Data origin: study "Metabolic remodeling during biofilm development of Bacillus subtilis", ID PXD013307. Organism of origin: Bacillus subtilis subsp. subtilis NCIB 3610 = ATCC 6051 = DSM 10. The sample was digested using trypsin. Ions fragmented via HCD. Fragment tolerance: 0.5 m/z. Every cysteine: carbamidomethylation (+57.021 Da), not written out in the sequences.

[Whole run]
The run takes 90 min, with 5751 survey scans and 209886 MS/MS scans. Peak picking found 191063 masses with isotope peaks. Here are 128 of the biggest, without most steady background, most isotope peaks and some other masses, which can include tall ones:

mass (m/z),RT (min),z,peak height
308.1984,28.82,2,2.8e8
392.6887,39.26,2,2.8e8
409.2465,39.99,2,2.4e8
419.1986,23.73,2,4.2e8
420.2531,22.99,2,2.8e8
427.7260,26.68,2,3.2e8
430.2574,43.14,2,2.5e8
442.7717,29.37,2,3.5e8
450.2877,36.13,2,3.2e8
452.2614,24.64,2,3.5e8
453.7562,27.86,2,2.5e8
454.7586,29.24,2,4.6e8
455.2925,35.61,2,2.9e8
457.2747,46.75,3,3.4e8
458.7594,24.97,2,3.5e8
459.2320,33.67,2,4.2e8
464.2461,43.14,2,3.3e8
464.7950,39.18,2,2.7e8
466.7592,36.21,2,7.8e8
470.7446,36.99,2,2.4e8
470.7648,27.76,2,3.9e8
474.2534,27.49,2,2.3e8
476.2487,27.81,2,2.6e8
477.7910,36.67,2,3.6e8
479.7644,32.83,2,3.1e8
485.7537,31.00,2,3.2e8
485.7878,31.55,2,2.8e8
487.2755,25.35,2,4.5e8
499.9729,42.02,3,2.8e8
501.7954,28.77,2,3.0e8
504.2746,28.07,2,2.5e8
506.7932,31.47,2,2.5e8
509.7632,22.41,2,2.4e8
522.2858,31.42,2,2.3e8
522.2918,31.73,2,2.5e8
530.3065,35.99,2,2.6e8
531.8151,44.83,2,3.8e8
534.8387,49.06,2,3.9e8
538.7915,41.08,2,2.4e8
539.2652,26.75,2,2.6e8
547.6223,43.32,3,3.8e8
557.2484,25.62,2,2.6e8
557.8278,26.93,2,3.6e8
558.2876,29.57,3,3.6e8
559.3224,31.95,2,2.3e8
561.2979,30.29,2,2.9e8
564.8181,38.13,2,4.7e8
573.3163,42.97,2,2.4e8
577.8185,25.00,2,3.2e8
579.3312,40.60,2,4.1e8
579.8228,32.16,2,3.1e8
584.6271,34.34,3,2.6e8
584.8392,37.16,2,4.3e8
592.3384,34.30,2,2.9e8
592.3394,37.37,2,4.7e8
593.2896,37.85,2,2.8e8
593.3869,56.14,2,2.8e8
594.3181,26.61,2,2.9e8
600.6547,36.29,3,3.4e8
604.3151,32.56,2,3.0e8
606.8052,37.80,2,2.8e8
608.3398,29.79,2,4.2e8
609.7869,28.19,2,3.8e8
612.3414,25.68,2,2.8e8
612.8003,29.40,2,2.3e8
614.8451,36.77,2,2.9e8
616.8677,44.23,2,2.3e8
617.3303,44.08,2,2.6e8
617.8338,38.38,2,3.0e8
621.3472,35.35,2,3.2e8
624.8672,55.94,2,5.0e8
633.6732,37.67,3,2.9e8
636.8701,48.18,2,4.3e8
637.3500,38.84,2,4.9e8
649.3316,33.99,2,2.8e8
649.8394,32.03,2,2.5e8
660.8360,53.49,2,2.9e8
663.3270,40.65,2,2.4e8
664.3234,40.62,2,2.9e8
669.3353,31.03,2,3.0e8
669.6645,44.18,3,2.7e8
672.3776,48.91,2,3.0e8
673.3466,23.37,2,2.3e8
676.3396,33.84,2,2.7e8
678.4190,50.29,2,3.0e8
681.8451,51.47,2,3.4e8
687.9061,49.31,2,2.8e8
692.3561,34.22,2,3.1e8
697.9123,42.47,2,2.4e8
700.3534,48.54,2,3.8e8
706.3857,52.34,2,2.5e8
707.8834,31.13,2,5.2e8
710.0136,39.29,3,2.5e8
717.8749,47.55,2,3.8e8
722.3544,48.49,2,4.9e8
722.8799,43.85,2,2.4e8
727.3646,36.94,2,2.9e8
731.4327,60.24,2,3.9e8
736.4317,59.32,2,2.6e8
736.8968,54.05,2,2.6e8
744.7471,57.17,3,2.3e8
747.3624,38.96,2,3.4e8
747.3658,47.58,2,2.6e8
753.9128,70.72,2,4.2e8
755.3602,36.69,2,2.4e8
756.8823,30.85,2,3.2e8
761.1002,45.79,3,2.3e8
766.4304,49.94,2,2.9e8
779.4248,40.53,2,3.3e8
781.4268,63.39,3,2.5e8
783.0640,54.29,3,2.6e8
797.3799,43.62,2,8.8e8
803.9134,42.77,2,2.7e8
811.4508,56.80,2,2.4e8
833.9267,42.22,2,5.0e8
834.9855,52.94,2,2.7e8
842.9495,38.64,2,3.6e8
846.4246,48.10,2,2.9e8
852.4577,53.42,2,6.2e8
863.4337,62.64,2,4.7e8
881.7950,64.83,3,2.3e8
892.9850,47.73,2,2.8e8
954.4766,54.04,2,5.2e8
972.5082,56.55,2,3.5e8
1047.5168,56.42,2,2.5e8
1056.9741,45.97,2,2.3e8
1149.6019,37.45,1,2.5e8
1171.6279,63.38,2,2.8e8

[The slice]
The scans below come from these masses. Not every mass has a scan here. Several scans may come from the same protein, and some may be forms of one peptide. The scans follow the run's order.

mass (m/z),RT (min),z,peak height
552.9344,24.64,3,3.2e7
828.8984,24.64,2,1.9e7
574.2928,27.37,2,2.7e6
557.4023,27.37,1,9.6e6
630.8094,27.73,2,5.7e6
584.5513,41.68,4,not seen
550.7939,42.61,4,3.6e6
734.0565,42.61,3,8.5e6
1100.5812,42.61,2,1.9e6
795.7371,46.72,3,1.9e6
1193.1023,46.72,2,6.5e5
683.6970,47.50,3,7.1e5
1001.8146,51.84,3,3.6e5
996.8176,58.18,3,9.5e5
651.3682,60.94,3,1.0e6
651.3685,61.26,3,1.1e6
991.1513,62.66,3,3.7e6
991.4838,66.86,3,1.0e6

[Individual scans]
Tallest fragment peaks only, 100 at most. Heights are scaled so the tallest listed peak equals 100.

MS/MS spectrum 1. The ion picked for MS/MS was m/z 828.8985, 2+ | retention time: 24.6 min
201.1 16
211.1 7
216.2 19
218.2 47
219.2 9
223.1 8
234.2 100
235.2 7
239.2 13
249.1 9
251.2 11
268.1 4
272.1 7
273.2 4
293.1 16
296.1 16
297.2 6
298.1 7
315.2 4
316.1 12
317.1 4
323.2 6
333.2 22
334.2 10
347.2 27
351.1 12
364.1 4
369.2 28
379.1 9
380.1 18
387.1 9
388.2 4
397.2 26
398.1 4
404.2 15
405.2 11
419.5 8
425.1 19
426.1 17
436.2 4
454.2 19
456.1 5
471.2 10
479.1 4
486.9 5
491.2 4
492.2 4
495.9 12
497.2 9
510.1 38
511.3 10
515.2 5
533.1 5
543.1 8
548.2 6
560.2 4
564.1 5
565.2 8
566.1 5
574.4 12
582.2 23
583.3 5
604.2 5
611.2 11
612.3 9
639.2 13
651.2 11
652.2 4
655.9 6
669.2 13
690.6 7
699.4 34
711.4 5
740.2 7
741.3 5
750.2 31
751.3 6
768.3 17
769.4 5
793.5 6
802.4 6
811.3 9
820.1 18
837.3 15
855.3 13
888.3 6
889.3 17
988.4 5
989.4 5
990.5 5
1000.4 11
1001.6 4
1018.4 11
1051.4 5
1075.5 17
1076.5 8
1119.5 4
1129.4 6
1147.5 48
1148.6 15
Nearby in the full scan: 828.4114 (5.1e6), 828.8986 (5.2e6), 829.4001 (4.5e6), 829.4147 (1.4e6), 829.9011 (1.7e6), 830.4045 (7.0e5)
Proposed sequence: ASTHGQSVSYEYISK
Chance of being right: 99%
Source protein: Petrobactin-binding protein YclQ (yclQ, P94421)
Fragment ions:
- 234.2: y2
- 347.2: y3
- 639.2: y5
- 802.4: y6
- 889.3: y7
- 988.4: y8
- 1075.5: y9
- 699.4: y12^2
- 397.2: b4
- 454.2: b5
- 582.2: b6
- 669.2: b7
- 768.3: b8
- 855.3: b9
- 1018.4: b10
- 1147.5: b11
- 379.1: b4-18
- 436.2: b5-18
- 564.1: b6-18
- 565.2: b6-17
- 651.2: b7-18
- 837.3: b9-18
- 1000.4: b10-18
- 1129.4: b11-18
- 369.2: a4
- 1119.5: a11
- 510.1: b10^2 or y4
- 750.2: y13^2 or b8-18
- 820.1: prec-18^2
- 398.1: b4+i
- 583.3: b6+i
- 769.4: b8+i
- 1001.6: b10-18+i
- 1076.5: y9+i
- 1148.6: b11+i

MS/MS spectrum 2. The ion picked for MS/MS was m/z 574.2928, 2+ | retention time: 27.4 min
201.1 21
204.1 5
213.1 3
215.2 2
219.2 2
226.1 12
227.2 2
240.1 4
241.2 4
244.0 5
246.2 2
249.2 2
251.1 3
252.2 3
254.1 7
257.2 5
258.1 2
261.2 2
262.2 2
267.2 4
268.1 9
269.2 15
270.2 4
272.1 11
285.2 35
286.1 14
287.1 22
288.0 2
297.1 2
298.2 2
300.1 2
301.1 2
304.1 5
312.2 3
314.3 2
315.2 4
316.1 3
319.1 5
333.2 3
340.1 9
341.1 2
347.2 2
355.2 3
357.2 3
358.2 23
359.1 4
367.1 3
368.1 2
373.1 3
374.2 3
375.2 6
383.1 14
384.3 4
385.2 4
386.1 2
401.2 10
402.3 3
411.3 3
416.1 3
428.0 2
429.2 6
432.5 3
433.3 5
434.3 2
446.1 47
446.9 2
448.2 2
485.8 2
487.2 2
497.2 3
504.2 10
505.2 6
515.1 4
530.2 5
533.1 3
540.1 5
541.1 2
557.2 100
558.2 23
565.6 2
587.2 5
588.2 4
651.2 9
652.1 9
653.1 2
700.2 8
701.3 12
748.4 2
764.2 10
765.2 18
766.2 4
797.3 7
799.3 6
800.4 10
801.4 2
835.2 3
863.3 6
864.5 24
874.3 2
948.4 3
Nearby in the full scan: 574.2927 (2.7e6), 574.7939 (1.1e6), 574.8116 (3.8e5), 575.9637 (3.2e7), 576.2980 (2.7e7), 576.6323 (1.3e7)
Proposed sequence: NGLVIM(+15.99)ANDGK
Chance of being right: 99%
Source protein: Petrobactin-binding protein YclQ (yclQ, P94421)
Fragment ions:
- 204.1: y2
- 319.1: y3
- 433.3: y4
- 504.2: y5
- 651.2: y6
- 764.2: y7
- 863.3: y8
- 285.2: b3
- 497.2: b5
- 267.2: b3-18
- 268.1: b3-17
- 367.1: b4-17
- 257.2: a3

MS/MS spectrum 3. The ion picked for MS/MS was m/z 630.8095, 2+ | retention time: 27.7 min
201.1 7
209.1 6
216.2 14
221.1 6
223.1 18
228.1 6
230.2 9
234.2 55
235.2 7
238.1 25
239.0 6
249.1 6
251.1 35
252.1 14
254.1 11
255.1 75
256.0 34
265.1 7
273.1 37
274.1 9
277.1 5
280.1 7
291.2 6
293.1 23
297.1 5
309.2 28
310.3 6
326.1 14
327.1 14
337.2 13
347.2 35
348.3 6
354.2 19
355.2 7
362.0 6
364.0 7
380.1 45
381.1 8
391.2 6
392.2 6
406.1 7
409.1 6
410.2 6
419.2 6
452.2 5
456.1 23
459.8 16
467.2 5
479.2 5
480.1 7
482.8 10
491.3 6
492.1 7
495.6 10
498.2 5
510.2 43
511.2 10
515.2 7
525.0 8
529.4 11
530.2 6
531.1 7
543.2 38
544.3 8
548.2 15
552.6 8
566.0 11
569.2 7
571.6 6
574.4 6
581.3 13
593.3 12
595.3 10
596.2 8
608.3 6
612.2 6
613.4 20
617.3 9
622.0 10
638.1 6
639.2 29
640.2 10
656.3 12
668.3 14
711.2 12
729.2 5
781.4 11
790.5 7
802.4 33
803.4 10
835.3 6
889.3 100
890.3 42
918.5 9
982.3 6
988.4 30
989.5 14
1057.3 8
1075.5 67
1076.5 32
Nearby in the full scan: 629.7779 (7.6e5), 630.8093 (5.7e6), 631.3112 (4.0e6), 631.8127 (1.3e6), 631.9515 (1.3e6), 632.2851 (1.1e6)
Relative to scan 1, the neutral mass is about 396.18 Da lighter. Recurring here: scan 1's y2, y3, y5, y6, y7, y8 and y9. Moved by the same mass: that scan's b7 to 273.1 (b3 here).
Proposed sequence: GQSVSYEYISK
Chance of being right: 99%
Source protein: Petrobactin-binding protein YclQ (yclQ, P94421)
Fragment ions:
- 234.2: y2
- 347.2: y3
- 510.2: y4
- 639.2: y5
- 802.4: y6
- 889.3: y7
- 988.4: y8
- 1075.5: y9
- 273.1: b3
- 492.1: y4-18
- 255.1: b3-18
- 354.2: b4-18
- 622.0: prec-18^2
- 511.2: y4+i
- 640.2: y5+i
- 803.4: y6+i
- 890.3: y7+i
- 989.5: y8+i
- 1076.5: y9+i

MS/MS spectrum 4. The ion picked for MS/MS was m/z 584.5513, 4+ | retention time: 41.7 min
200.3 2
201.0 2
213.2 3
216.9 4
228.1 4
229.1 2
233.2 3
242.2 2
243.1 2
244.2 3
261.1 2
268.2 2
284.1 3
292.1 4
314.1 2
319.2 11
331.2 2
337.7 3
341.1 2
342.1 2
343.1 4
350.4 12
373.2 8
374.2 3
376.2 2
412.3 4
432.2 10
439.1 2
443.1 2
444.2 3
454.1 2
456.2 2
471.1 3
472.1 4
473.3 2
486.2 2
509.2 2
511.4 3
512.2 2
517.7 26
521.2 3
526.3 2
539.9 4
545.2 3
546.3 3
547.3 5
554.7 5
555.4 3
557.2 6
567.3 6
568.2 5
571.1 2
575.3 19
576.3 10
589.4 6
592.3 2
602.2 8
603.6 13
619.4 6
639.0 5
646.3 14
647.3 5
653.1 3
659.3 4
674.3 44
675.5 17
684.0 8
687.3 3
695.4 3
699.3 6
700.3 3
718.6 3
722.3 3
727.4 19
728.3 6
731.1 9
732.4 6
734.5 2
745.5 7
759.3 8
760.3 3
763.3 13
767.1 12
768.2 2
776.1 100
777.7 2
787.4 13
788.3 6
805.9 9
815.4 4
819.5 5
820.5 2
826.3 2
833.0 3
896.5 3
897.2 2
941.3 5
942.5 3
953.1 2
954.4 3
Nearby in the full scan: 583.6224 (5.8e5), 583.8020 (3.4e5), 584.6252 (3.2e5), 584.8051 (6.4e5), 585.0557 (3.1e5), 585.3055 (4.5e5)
Proposed sequence: unassigned

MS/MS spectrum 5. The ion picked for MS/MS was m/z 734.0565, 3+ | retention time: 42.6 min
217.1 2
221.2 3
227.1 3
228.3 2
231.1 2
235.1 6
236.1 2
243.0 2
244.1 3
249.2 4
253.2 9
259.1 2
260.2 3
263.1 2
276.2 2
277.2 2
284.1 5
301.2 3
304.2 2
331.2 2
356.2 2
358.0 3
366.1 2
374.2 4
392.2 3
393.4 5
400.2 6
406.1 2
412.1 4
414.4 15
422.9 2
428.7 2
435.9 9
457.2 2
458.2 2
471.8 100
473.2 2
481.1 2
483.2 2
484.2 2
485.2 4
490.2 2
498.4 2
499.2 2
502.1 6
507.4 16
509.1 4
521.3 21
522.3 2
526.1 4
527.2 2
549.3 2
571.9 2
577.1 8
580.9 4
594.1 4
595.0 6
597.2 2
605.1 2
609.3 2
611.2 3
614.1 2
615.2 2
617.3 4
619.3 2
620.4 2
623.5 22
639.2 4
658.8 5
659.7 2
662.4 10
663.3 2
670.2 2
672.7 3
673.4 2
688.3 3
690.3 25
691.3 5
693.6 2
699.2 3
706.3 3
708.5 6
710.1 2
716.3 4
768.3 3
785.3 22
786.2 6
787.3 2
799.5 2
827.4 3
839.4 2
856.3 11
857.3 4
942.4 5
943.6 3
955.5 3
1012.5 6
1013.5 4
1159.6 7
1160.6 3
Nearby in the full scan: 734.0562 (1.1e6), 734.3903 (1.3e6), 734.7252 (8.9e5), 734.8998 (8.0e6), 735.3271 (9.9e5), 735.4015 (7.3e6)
Proposed sequence: SRYGLIHDVFGVAPADQNIK
Chance of being right: 99%
Source protein: Petrobactin-binding protein YclQ (yclQ, P94421)
Fragment ions:
- 260.2: y2
- 374.2: y3
- 502.1: y4
- 617.3: y5
- 688.3: y6
- 785.3: y7
- 856.3: y8
- 955.5: y9
- 1012.5: y10
- 1159.6: y11
- 244.1: b2
- 690.3: b6
- 827.4: b7
- 414.4: b7^2
- 942.4: b8
- 471.8: b8^2
- 521.3: b9^2
- 623.5: b11^2
- 484.2: y4-18
- 485.2: y4-17
- 768.3: y7-17
- 662.4: a6
- 691.3: b6+i
- 786.2: y7+i
- 857.3: y8+i
- 943.6: b8+i
- 1160.6: y11+i

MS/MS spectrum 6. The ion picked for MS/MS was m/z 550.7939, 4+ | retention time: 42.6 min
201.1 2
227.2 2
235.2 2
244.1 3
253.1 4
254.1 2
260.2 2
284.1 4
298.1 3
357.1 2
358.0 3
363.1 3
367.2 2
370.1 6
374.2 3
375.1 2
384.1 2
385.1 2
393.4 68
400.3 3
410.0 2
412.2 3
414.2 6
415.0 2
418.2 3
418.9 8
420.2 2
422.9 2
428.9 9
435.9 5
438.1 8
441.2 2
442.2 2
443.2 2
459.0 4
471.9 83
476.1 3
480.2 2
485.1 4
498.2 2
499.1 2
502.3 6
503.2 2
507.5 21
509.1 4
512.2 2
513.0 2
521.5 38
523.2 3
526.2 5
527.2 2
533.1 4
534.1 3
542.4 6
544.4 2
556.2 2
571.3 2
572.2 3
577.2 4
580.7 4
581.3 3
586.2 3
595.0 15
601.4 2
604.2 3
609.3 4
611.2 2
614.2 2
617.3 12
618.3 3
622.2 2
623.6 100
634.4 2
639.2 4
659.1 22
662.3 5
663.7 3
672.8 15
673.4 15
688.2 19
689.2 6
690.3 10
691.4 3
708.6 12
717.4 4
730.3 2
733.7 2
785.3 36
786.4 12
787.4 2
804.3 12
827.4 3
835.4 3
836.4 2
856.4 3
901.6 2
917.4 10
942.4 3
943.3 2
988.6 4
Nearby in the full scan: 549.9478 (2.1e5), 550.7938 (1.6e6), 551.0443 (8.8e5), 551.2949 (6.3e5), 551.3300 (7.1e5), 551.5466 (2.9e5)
The same neutral mass as scan 5, in a different charge state and at about the same time. Shared peaks include scan 5's b11^2, y2, y3, y4, y5, y6, y7 and y8.
Proposed sequence: SRYGLIHDVFGVAPADQNIK
Chance of being right: 99%
Source protein: Petrobactin-binding protein YclQ (yclQ, P94421)
Fragment ions:
- 260.2: y2
- 374.2: y3
- 502.3: y4
- 617.3: y5
- 688.2: y6
- 785.3: y7
- 393.4: y7^2
- 856.4: y8
- 428.9: y8^2
- 244.1: b2
- 577.2: b5
- 690.3: b6
- 827.4: b7
- 942.4: b8
- 471.9: b8^2
- 521.5: b9^2
- 595.0: b10^2
- 623.6: b11^2
- 672.8: b12^2
- 708.6: b13^2
- 503.2: y4+i
- 618.3: y5+i
- 689.2: y6+i
- 691.4: b6+i
- 786.4: y7+i
- 943.3: b8+i

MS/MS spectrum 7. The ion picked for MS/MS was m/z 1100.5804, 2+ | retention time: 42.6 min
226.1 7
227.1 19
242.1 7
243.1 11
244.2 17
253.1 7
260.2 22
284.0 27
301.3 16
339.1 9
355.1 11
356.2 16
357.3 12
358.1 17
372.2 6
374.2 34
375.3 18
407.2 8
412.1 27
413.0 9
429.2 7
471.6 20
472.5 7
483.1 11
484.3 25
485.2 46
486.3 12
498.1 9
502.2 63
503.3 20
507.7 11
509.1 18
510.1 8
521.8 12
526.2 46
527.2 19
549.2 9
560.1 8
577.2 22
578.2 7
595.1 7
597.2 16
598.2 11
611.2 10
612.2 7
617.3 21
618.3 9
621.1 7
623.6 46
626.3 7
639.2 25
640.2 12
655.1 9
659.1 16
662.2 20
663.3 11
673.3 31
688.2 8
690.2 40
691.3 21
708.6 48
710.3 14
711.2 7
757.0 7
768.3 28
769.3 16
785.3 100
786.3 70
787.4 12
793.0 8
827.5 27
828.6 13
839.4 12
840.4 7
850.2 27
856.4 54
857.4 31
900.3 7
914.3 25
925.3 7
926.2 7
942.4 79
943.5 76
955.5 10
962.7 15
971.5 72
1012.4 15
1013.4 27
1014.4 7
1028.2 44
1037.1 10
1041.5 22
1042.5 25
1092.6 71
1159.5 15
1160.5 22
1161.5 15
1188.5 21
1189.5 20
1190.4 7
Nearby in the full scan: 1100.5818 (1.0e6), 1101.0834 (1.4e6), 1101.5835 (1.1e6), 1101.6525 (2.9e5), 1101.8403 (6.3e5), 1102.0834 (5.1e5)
Same neutral mass as scan 6, at another charge and at about the same time. Shared peaks include scan 6's b13^2, y2, y3, y4, y5, y6, y7 and y8.
Proposed sequence: SRYGLIHDVFGVAPADQNIK
Chance of being right: 99%
Source protein: Petrobactin-binding protein YclQ (yclQ, P94421)
Fragment ions:
- 260.2: y2
- 374.2: y3
- 502.2: y4
- 617.3: y5
- 688.2: y6
- 785.3: y7
- 856.4: y8
- 955.5: y9
- 1012.4: y10
- 1159.5: y11
- 244.2: b2
- 407.2: b3
- 577.2: b5
- 690.2: b6
- 827.5: b7
- 942.4: b8
- 1041.5: b9
- 1188.5: b10
- 708.6: b13^2
- 242.1: y2-18
- 484.3: y4-18
- 485.2: y4-17
- 768.3: y7-17
- 226.1: b2-18
- 227.1: b2-17
- 560.1: b5-17
- 673.3: b6-17
- 925.3: b8-17
- 549.2: a5
- 1013.4: a9
- 486.3: y4-17+i
- 503.3: y4+i
- 578.2: b5+i
- 618.3: y5+i
- 691.3: b6+i
- 769.3: y7-17+i
- 828.6: b7+i
- 857.4: y8+i

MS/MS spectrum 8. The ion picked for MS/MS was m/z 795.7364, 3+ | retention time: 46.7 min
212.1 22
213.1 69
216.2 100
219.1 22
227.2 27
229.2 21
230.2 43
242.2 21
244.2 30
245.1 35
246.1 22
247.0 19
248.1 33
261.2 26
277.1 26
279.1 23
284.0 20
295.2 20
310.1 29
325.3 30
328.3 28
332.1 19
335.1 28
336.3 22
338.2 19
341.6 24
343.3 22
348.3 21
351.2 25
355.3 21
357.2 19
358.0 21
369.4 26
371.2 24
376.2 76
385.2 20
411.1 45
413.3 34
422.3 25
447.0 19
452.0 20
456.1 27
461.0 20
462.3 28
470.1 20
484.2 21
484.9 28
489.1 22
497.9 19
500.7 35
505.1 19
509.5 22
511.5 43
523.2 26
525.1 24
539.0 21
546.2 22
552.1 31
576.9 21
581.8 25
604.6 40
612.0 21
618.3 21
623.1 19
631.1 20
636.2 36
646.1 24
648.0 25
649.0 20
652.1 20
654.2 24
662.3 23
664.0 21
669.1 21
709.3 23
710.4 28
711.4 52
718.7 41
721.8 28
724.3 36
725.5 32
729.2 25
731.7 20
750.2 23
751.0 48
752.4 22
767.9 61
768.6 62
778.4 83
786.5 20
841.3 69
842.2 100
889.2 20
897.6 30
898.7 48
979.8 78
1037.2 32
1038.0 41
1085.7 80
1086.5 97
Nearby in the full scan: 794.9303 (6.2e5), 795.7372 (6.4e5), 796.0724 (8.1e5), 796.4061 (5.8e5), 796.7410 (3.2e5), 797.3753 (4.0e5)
Proposed sequence: TNPDYLFVIDRGTAIGETSSTK
Chance of being right: 99%
Source protein: Petrobactin-binding protein YclQ (yclQ, P94421)
Fragment ions:
- 248.1: y2
- 335.1: y3
- 422.3: y4
- 523.2: y5
- 709.3: y7
- 604.6: y12^2
- 718.7: y14^2
- 767.9: y15^2
- 841.3: y16^2
- 979.8: y18^2
- 1037.2: y19^2
- 1085.7: y20^2
- 724.3: y20^3
- 216.2: b2
- 295.2: b3-18

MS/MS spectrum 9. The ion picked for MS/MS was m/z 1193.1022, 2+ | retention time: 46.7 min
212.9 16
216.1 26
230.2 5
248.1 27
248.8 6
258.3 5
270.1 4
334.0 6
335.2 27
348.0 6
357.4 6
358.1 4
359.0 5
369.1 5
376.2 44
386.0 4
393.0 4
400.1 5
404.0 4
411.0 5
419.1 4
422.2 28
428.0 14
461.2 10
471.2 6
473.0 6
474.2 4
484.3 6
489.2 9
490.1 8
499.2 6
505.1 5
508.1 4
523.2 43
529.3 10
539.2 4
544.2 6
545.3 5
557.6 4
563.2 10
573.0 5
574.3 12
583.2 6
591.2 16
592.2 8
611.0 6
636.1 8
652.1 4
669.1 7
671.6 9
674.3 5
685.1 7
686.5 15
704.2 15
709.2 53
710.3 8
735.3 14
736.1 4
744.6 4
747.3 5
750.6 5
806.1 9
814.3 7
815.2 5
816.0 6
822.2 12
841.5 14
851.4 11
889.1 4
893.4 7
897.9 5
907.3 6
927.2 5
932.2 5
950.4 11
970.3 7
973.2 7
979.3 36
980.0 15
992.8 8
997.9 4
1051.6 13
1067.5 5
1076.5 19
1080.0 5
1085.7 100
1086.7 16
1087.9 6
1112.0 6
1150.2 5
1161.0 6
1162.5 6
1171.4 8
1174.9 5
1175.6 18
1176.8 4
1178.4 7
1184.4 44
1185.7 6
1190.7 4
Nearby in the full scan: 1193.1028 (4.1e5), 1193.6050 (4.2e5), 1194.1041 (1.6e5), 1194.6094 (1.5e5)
The same neutral mass as scan 8, at another charge and at about the same time. Recurring here: that scan's b2, y2, y3, y4, y5, y7, y16^2 and y20^2.
Proposed sequence: TNPDYLFVIDRGTAIGETSSTK
Chance of being right: 99%
Source protein: Petrobactin-binding protein YclQ (yclQ, P94421)
Fragment ions:
- 248.1: y2
- 335.2: y3
- 422.2: y4
- 523.2: y5
- 709.2: y7
- 893.4: y9
- 1051.6: y11
- 841.5: y16^2
- 979.3: y18^2
- 1085.7: y20^2
- 216.1: b2
- 591.2: b5
- 704.2: b6
- 851.4: b7
- 950.4: b8
- 230.2: y2-18
- 1076.5: y20-18^2
- 574.3: b5-17
- 400.1: a4
- 563.2: a5
- 1184.4: prec-18^2
- 592.2: b5+i
- 710.3: y7+i

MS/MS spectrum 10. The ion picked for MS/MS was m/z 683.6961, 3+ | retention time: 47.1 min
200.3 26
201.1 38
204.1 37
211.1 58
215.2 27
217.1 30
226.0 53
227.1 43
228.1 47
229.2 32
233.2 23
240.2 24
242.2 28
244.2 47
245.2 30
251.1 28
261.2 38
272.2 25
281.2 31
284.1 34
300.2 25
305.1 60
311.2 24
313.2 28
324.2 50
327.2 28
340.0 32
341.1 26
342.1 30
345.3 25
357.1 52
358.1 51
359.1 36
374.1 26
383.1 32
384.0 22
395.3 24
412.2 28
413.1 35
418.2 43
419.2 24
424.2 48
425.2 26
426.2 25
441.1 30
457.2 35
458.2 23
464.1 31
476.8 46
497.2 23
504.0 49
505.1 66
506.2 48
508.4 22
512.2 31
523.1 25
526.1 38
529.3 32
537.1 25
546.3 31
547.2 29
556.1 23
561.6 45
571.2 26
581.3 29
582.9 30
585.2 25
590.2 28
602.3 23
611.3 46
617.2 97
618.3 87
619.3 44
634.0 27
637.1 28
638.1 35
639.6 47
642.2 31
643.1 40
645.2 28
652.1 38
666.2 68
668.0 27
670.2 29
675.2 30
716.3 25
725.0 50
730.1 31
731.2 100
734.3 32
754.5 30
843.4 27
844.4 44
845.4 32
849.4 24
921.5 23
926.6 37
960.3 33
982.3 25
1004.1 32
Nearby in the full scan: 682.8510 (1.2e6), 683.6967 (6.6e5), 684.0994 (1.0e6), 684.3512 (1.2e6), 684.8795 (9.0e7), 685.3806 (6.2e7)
Proposed sequence: none found

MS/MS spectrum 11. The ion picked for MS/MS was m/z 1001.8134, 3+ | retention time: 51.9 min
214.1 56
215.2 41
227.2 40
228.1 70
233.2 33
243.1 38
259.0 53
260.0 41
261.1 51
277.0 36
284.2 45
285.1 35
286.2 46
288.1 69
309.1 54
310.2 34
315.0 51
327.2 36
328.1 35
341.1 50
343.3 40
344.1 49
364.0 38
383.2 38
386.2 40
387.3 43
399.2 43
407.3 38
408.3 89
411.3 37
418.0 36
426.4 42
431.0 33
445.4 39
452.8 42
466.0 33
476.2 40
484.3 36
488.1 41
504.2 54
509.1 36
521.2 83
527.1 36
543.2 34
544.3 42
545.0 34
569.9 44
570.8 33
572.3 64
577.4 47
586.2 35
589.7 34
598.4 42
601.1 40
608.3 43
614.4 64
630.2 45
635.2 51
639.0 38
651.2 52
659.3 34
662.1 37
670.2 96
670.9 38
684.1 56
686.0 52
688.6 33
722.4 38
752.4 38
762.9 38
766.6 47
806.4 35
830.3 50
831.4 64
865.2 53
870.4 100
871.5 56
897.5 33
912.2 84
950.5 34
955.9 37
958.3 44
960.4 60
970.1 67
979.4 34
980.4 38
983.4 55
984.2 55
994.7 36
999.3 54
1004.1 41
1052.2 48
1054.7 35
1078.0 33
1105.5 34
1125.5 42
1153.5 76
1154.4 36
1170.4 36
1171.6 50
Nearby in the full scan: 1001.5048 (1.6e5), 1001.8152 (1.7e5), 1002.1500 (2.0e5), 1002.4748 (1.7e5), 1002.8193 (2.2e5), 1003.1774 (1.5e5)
Proposed sequence: NGHVIYLDSATWYLSGGGLESM(+15.99)TQM(+15.99)IK
Chance of being right: 90%
Source protein: Petrobactin-binding protein YclQ (yclQ, P94421)
Fragment ions:
- 407.3: y3
- 870.4: y7
- 686.0: y13^2
- 309.1: b3
- 521.2: b5
- 912.2: b8
- 999.3: y8 or b9
- 871.5: y7+i

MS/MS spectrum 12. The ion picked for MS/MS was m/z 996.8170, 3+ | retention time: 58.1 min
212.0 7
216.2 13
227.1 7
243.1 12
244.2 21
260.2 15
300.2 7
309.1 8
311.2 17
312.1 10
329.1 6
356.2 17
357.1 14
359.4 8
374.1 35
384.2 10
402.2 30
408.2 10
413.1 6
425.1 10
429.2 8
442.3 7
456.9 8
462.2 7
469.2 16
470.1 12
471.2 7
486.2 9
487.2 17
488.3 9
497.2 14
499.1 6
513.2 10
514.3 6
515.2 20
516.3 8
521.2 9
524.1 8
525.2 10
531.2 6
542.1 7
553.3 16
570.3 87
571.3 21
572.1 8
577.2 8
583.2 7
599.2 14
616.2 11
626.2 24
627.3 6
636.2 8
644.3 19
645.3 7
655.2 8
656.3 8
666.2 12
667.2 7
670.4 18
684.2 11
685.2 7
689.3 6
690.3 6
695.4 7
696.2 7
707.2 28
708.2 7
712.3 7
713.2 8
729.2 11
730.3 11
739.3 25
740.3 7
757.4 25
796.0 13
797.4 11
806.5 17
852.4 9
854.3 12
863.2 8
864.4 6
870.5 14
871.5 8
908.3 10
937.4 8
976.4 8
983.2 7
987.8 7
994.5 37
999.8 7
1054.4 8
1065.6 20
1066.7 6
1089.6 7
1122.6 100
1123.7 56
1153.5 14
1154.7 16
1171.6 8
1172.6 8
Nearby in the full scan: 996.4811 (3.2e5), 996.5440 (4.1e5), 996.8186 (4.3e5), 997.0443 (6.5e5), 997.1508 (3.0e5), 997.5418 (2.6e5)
Proposed sequence: NGHVIYLDSATWYLSGGGLESMTQM(+15.99)IK as its M+1 isotope
Chance of being right: 55%
Other possibilities: NGHVIYLDSATWYLSGGGLESM(+15.99)TQMIK as its M+1 isotope (prob. 45%)
Source protein: Petrobactin-binding protein YclQ (yclQ, P94421)
Fragment ions (first sequence):
- 260.2: y2
- 636.2: y5
- 854.3: y7
- 1153.5: y10
- 309.1: b3
- 408.2: b4
- 521.2: b5
- 684.2: b6
- 797.4: b7
- 456.9: b8^2
- 1171.6: b11
- 243.1: y2-17

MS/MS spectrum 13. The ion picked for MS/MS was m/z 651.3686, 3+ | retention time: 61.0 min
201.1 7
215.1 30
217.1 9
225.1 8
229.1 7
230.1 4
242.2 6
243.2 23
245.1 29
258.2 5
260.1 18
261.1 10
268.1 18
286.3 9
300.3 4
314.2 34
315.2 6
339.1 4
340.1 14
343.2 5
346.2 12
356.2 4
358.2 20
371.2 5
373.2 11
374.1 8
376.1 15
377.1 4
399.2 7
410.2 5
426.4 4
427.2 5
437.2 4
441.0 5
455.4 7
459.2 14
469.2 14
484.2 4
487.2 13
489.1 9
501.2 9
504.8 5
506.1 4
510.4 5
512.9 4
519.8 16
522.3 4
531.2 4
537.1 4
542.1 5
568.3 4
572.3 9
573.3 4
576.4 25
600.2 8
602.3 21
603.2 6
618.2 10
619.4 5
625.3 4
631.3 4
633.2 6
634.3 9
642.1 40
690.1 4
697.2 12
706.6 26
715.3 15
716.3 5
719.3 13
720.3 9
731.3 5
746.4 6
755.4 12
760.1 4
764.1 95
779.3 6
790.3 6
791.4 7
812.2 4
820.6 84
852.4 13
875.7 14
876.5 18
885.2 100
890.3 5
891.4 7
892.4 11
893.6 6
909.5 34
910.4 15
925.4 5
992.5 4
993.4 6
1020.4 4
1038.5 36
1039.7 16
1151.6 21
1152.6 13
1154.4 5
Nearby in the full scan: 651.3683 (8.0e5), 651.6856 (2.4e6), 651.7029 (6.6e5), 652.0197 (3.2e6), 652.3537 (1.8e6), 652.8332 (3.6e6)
Proposed sequence: ALEIDEMLKGHLTQLLK
Chance of being right: 98%
Source protein: a variant or close relative of Probable cytosol aminopeptidase (pepA, O32106)
Fragment ions:
- 260.1: y2
- 373.2: y3
- 501.2: y4
- 602.3: y5
- 715.3: y6
- 358.2: y6^2
- 852.4: y7
- 909.5: y8
- 455.4: y8^2
- 519.8: y9^2
- 314.2: b3
- 427.2: b4
- 542.1: b5
- 522.3: b9^2
- 790.3: b14^2
- 242.2: y2-18
- 356.2: y3-17
- 484.2: y4-17
- 603.2: y5+i
- 716.3: y6+i
- 910.4: y8+i

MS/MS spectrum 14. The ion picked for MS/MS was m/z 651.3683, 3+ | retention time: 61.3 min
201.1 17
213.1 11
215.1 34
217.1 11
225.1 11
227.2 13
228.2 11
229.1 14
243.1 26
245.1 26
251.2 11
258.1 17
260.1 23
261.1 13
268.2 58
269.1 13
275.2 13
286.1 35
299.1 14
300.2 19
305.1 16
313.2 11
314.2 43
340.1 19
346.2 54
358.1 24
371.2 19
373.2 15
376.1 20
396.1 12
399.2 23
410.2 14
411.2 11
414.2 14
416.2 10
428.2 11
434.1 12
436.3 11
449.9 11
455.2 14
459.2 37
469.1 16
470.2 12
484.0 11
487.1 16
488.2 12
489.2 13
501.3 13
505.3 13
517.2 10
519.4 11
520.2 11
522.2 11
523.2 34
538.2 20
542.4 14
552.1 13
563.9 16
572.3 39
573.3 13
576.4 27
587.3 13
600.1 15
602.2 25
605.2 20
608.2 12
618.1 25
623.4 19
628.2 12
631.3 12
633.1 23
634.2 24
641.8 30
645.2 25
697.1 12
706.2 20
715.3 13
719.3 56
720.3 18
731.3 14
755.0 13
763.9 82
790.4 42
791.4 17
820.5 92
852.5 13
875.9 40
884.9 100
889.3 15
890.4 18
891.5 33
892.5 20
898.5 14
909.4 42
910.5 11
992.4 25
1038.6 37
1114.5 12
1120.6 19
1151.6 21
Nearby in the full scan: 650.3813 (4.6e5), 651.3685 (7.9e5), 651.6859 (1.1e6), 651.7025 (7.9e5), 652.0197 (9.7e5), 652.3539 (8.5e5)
Same precursor as scan 13 and at about the same time. The peaks in common include scan 13's y3, y4, y5, y6, y7, y8, y8^2 and y9^2.
Proposed sequence: ALEIDEMLKGHLTQLLK
Chance of being right: 99%
Source protein: a variant or close relative of Probable cytosol aminopeptidase (pepA, O32106)
Fragment ions:
- 260.1: y2
- 373.2: y3
- 501.3: y4
- 602.2: y5
- 715.3: y6
- 852.5: y7
- 909.4: y8
- 455.2: y8^2
- 519.4: y9^2
- 884.9: y15^2
- 314.2: b3
- 522.2: b9^2
- 790.4: b14^2
- 286.1: a3
- 910.5: y8+i

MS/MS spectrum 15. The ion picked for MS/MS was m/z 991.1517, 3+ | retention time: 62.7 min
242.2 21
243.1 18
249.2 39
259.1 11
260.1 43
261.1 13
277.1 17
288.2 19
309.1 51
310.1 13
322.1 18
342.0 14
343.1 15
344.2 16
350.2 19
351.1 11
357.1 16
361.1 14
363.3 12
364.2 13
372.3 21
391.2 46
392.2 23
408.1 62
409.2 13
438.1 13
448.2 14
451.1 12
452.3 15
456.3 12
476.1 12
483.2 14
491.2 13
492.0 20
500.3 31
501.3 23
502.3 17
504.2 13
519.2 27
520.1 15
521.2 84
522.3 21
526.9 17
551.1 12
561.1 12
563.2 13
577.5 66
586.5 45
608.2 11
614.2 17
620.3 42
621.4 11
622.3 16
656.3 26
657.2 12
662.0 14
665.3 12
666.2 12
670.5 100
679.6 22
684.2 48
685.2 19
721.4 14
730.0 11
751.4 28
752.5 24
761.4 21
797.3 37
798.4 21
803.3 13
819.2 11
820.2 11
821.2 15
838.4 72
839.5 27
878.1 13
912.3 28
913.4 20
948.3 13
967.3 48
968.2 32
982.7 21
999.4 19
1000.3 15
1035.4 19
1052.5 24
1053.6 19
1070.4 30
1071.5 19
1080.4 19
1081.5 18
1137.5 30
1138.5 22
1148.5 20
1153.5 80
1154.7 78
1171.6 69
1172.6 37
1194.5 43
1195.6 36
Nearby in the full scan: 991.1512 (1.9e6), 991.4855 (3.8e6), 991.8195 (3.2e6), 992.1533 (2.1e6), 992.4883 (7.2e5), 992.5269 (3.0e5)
Compared with scan 11, the neutral mass is about 31.99 Da lighter. Recurring here: that scan's b3, b5 and b8. Shifted by that mass: scan 11's y7 to 838.4.
Proposed sequence: NGHVIYLDSATWYLSGGGLESMTQMIK
Chance of being right: 99%
Source protein: Petrobactin-binding protein YclQ (yclQ, P94421)
Fragment ions:
- 260.1: y2
- 391.2: y3
- 519.2: y4
- 620.3: y5
- 751.4: y6
- 838.4: y7
- 967.3: y8
- 1080.4: y9
- 1137.5: y10
- 1194.5: y11
- 309.1: b3
- 408.1: b4
- 521.2: b5
- 684.2: b6
- 797.3: b7
- 912.3: b8
- 999.4: b9
- 500.3: b9^2
- 1070.4: b10
- 1171.6: b11
- 586.5: b11^2
- 242.2: y2-18
- 504.2: b5-17
- 1153.5: b11-18
- 656.3: a6
- 409.2: b4+i
- 522.3: b5+i
- 621.4: y5+i
- 685.2: b6+i
- 798.4: b7+i
- 839.5: y7+i
- 913.4: b8+i
- 968.2: y8+i
- 1071.5: b10+i
- 1138.5: y10+i
- 1172.6: b11+i
- 1195.6: y11+i

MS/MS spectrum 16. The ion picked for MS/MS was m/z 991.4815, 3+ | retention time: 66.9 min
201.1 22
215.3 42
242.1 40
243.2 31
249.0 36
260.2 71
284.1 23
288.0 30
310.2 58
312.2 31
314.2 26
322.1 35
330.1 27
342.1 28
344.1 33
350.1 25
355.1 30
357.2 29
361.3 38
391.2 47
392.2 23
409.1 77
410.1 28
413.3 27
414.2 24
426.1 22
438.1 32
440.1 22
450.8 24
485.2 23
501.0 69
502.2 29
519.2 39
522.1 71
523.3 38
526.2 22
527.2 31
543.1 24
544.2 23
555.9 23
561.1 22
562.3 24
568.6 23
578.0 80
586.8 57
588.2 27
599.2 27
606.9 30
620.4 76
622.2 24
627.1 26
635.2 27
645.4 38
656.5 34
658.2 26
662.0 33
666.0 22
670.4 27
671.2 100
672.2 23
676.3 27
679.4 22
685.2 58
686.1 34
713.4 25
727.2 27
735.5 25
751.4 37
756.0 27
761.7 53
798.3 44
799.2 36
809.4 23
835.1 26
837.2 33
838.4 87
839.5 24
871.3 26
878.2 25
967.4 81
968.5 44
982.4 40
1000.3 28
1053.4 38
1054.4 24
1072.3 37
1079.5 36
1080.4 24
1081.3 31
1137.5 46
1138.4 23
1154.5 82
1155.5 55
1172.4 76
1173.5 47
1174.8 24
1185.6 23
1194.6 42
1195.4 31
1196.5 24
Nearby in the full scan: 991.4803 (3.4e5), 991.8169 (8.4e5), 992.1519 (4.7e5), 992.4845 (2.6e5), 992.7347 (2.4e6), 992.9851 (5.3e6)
Compared with scan 15, this peptide measures about 0.99 Da heavier. Shared peaks include that scan's y3, y4, y5, y6, y7, y8, y10 and y11.
Proposed sequence: N(+0.98)GHVIYLDSATWYLSGGGLESMTQMIK
Chance of being right: 95%
Source protein: Petrobactin-binding protein YclQ (yclQ, P94421)
Fragment ions:
- 260.2: y2
- 391.2: y3
- 519.2: y4
- 620.4: y5
- 751.4: y6
- 838.4: y7
- 967.4: y8
- 1137.5: y10
- 1194.6: y11
- 310.2: b3
- 409.1: b4
- 522.1: b5
- 685.2: b6
- 798.3: b7
- 1172.4: b11
- 586.8: b11^2
- 761.7: b13^2
- 242.1: y2-18
- 982.4: b9-18
- 1053.4: b10-18
- 1154.5: b11-18
- 410.1: b4+i
- 686.1: b6+i
- 839.5: y7+i
- 968.5: y8+i
- 1054.4: b10-18+i
- 1138.4: y10+i
- 1155.5: b11-18+i
- 1173.5: b11+i
- 1195.4: y11+i

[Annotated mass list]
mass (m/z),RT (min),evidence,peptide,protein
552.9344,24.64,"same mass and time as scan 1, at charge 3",ASTHGQSVSYEYISK,yclQ
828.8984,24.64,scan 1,ASTHGQSVSYEYISK,yclQ
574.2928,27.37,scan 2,NGLVIM(+15.99)ANDGK,yclQ
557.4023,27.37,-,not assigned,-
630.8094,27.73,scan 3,GQSVSYEYISK,yclQ
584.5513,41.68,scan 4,not assigned,-
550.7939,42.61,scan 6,SRYGLIHDVFGVAPADQNIK,yclQ
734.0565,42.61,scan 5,SRYGLIHDVFGVAPADQNIK,yclQ
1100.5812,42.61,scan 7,SRYGLIHDVFGVAPADQNIK,yclQ
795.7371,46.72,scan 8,TNPDYLFVIDRGTAIGETSSTK,yclQ
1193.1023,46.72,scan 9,TNPDYLFVIDRGTAIGETSSTK,yclQ
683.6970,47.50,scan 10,not assigned,-
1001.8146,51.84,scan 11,NGHVIYLDSATWYLSGGGLESM(+15.99)TQM(+15.99)IK,yclQ
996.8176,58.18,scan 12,NGHVIYLDSATWYLSGGGLESMTQM(+15.99)IK as its M+1 isotope (site uncertain),yclQ
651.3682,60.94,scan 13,ALEIDEMLKGHLTQLLK,a variant or close relative of pepA
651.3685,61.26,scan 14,ALEIDEMLKGHLTQLLK,a variant or close relative of pepA
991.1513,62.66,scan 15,NGHVIYLDSATWYLSGGGLESMTQMIK,yclQ
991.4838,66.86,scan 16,N(+0.98)GHVIYLDSATWYLSGGGLESMTQMIK,yclQ

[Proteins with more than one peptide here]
- Scans 1, 2, 3, 5, 6, 7, 8, 9, 11, 12, 15 and 16: 6 peptides of Petrobactin-binding protein YclQ (yclQ, P94421). These scans cover residues 193-203, 211-267 and 283-309 of its 317 residues.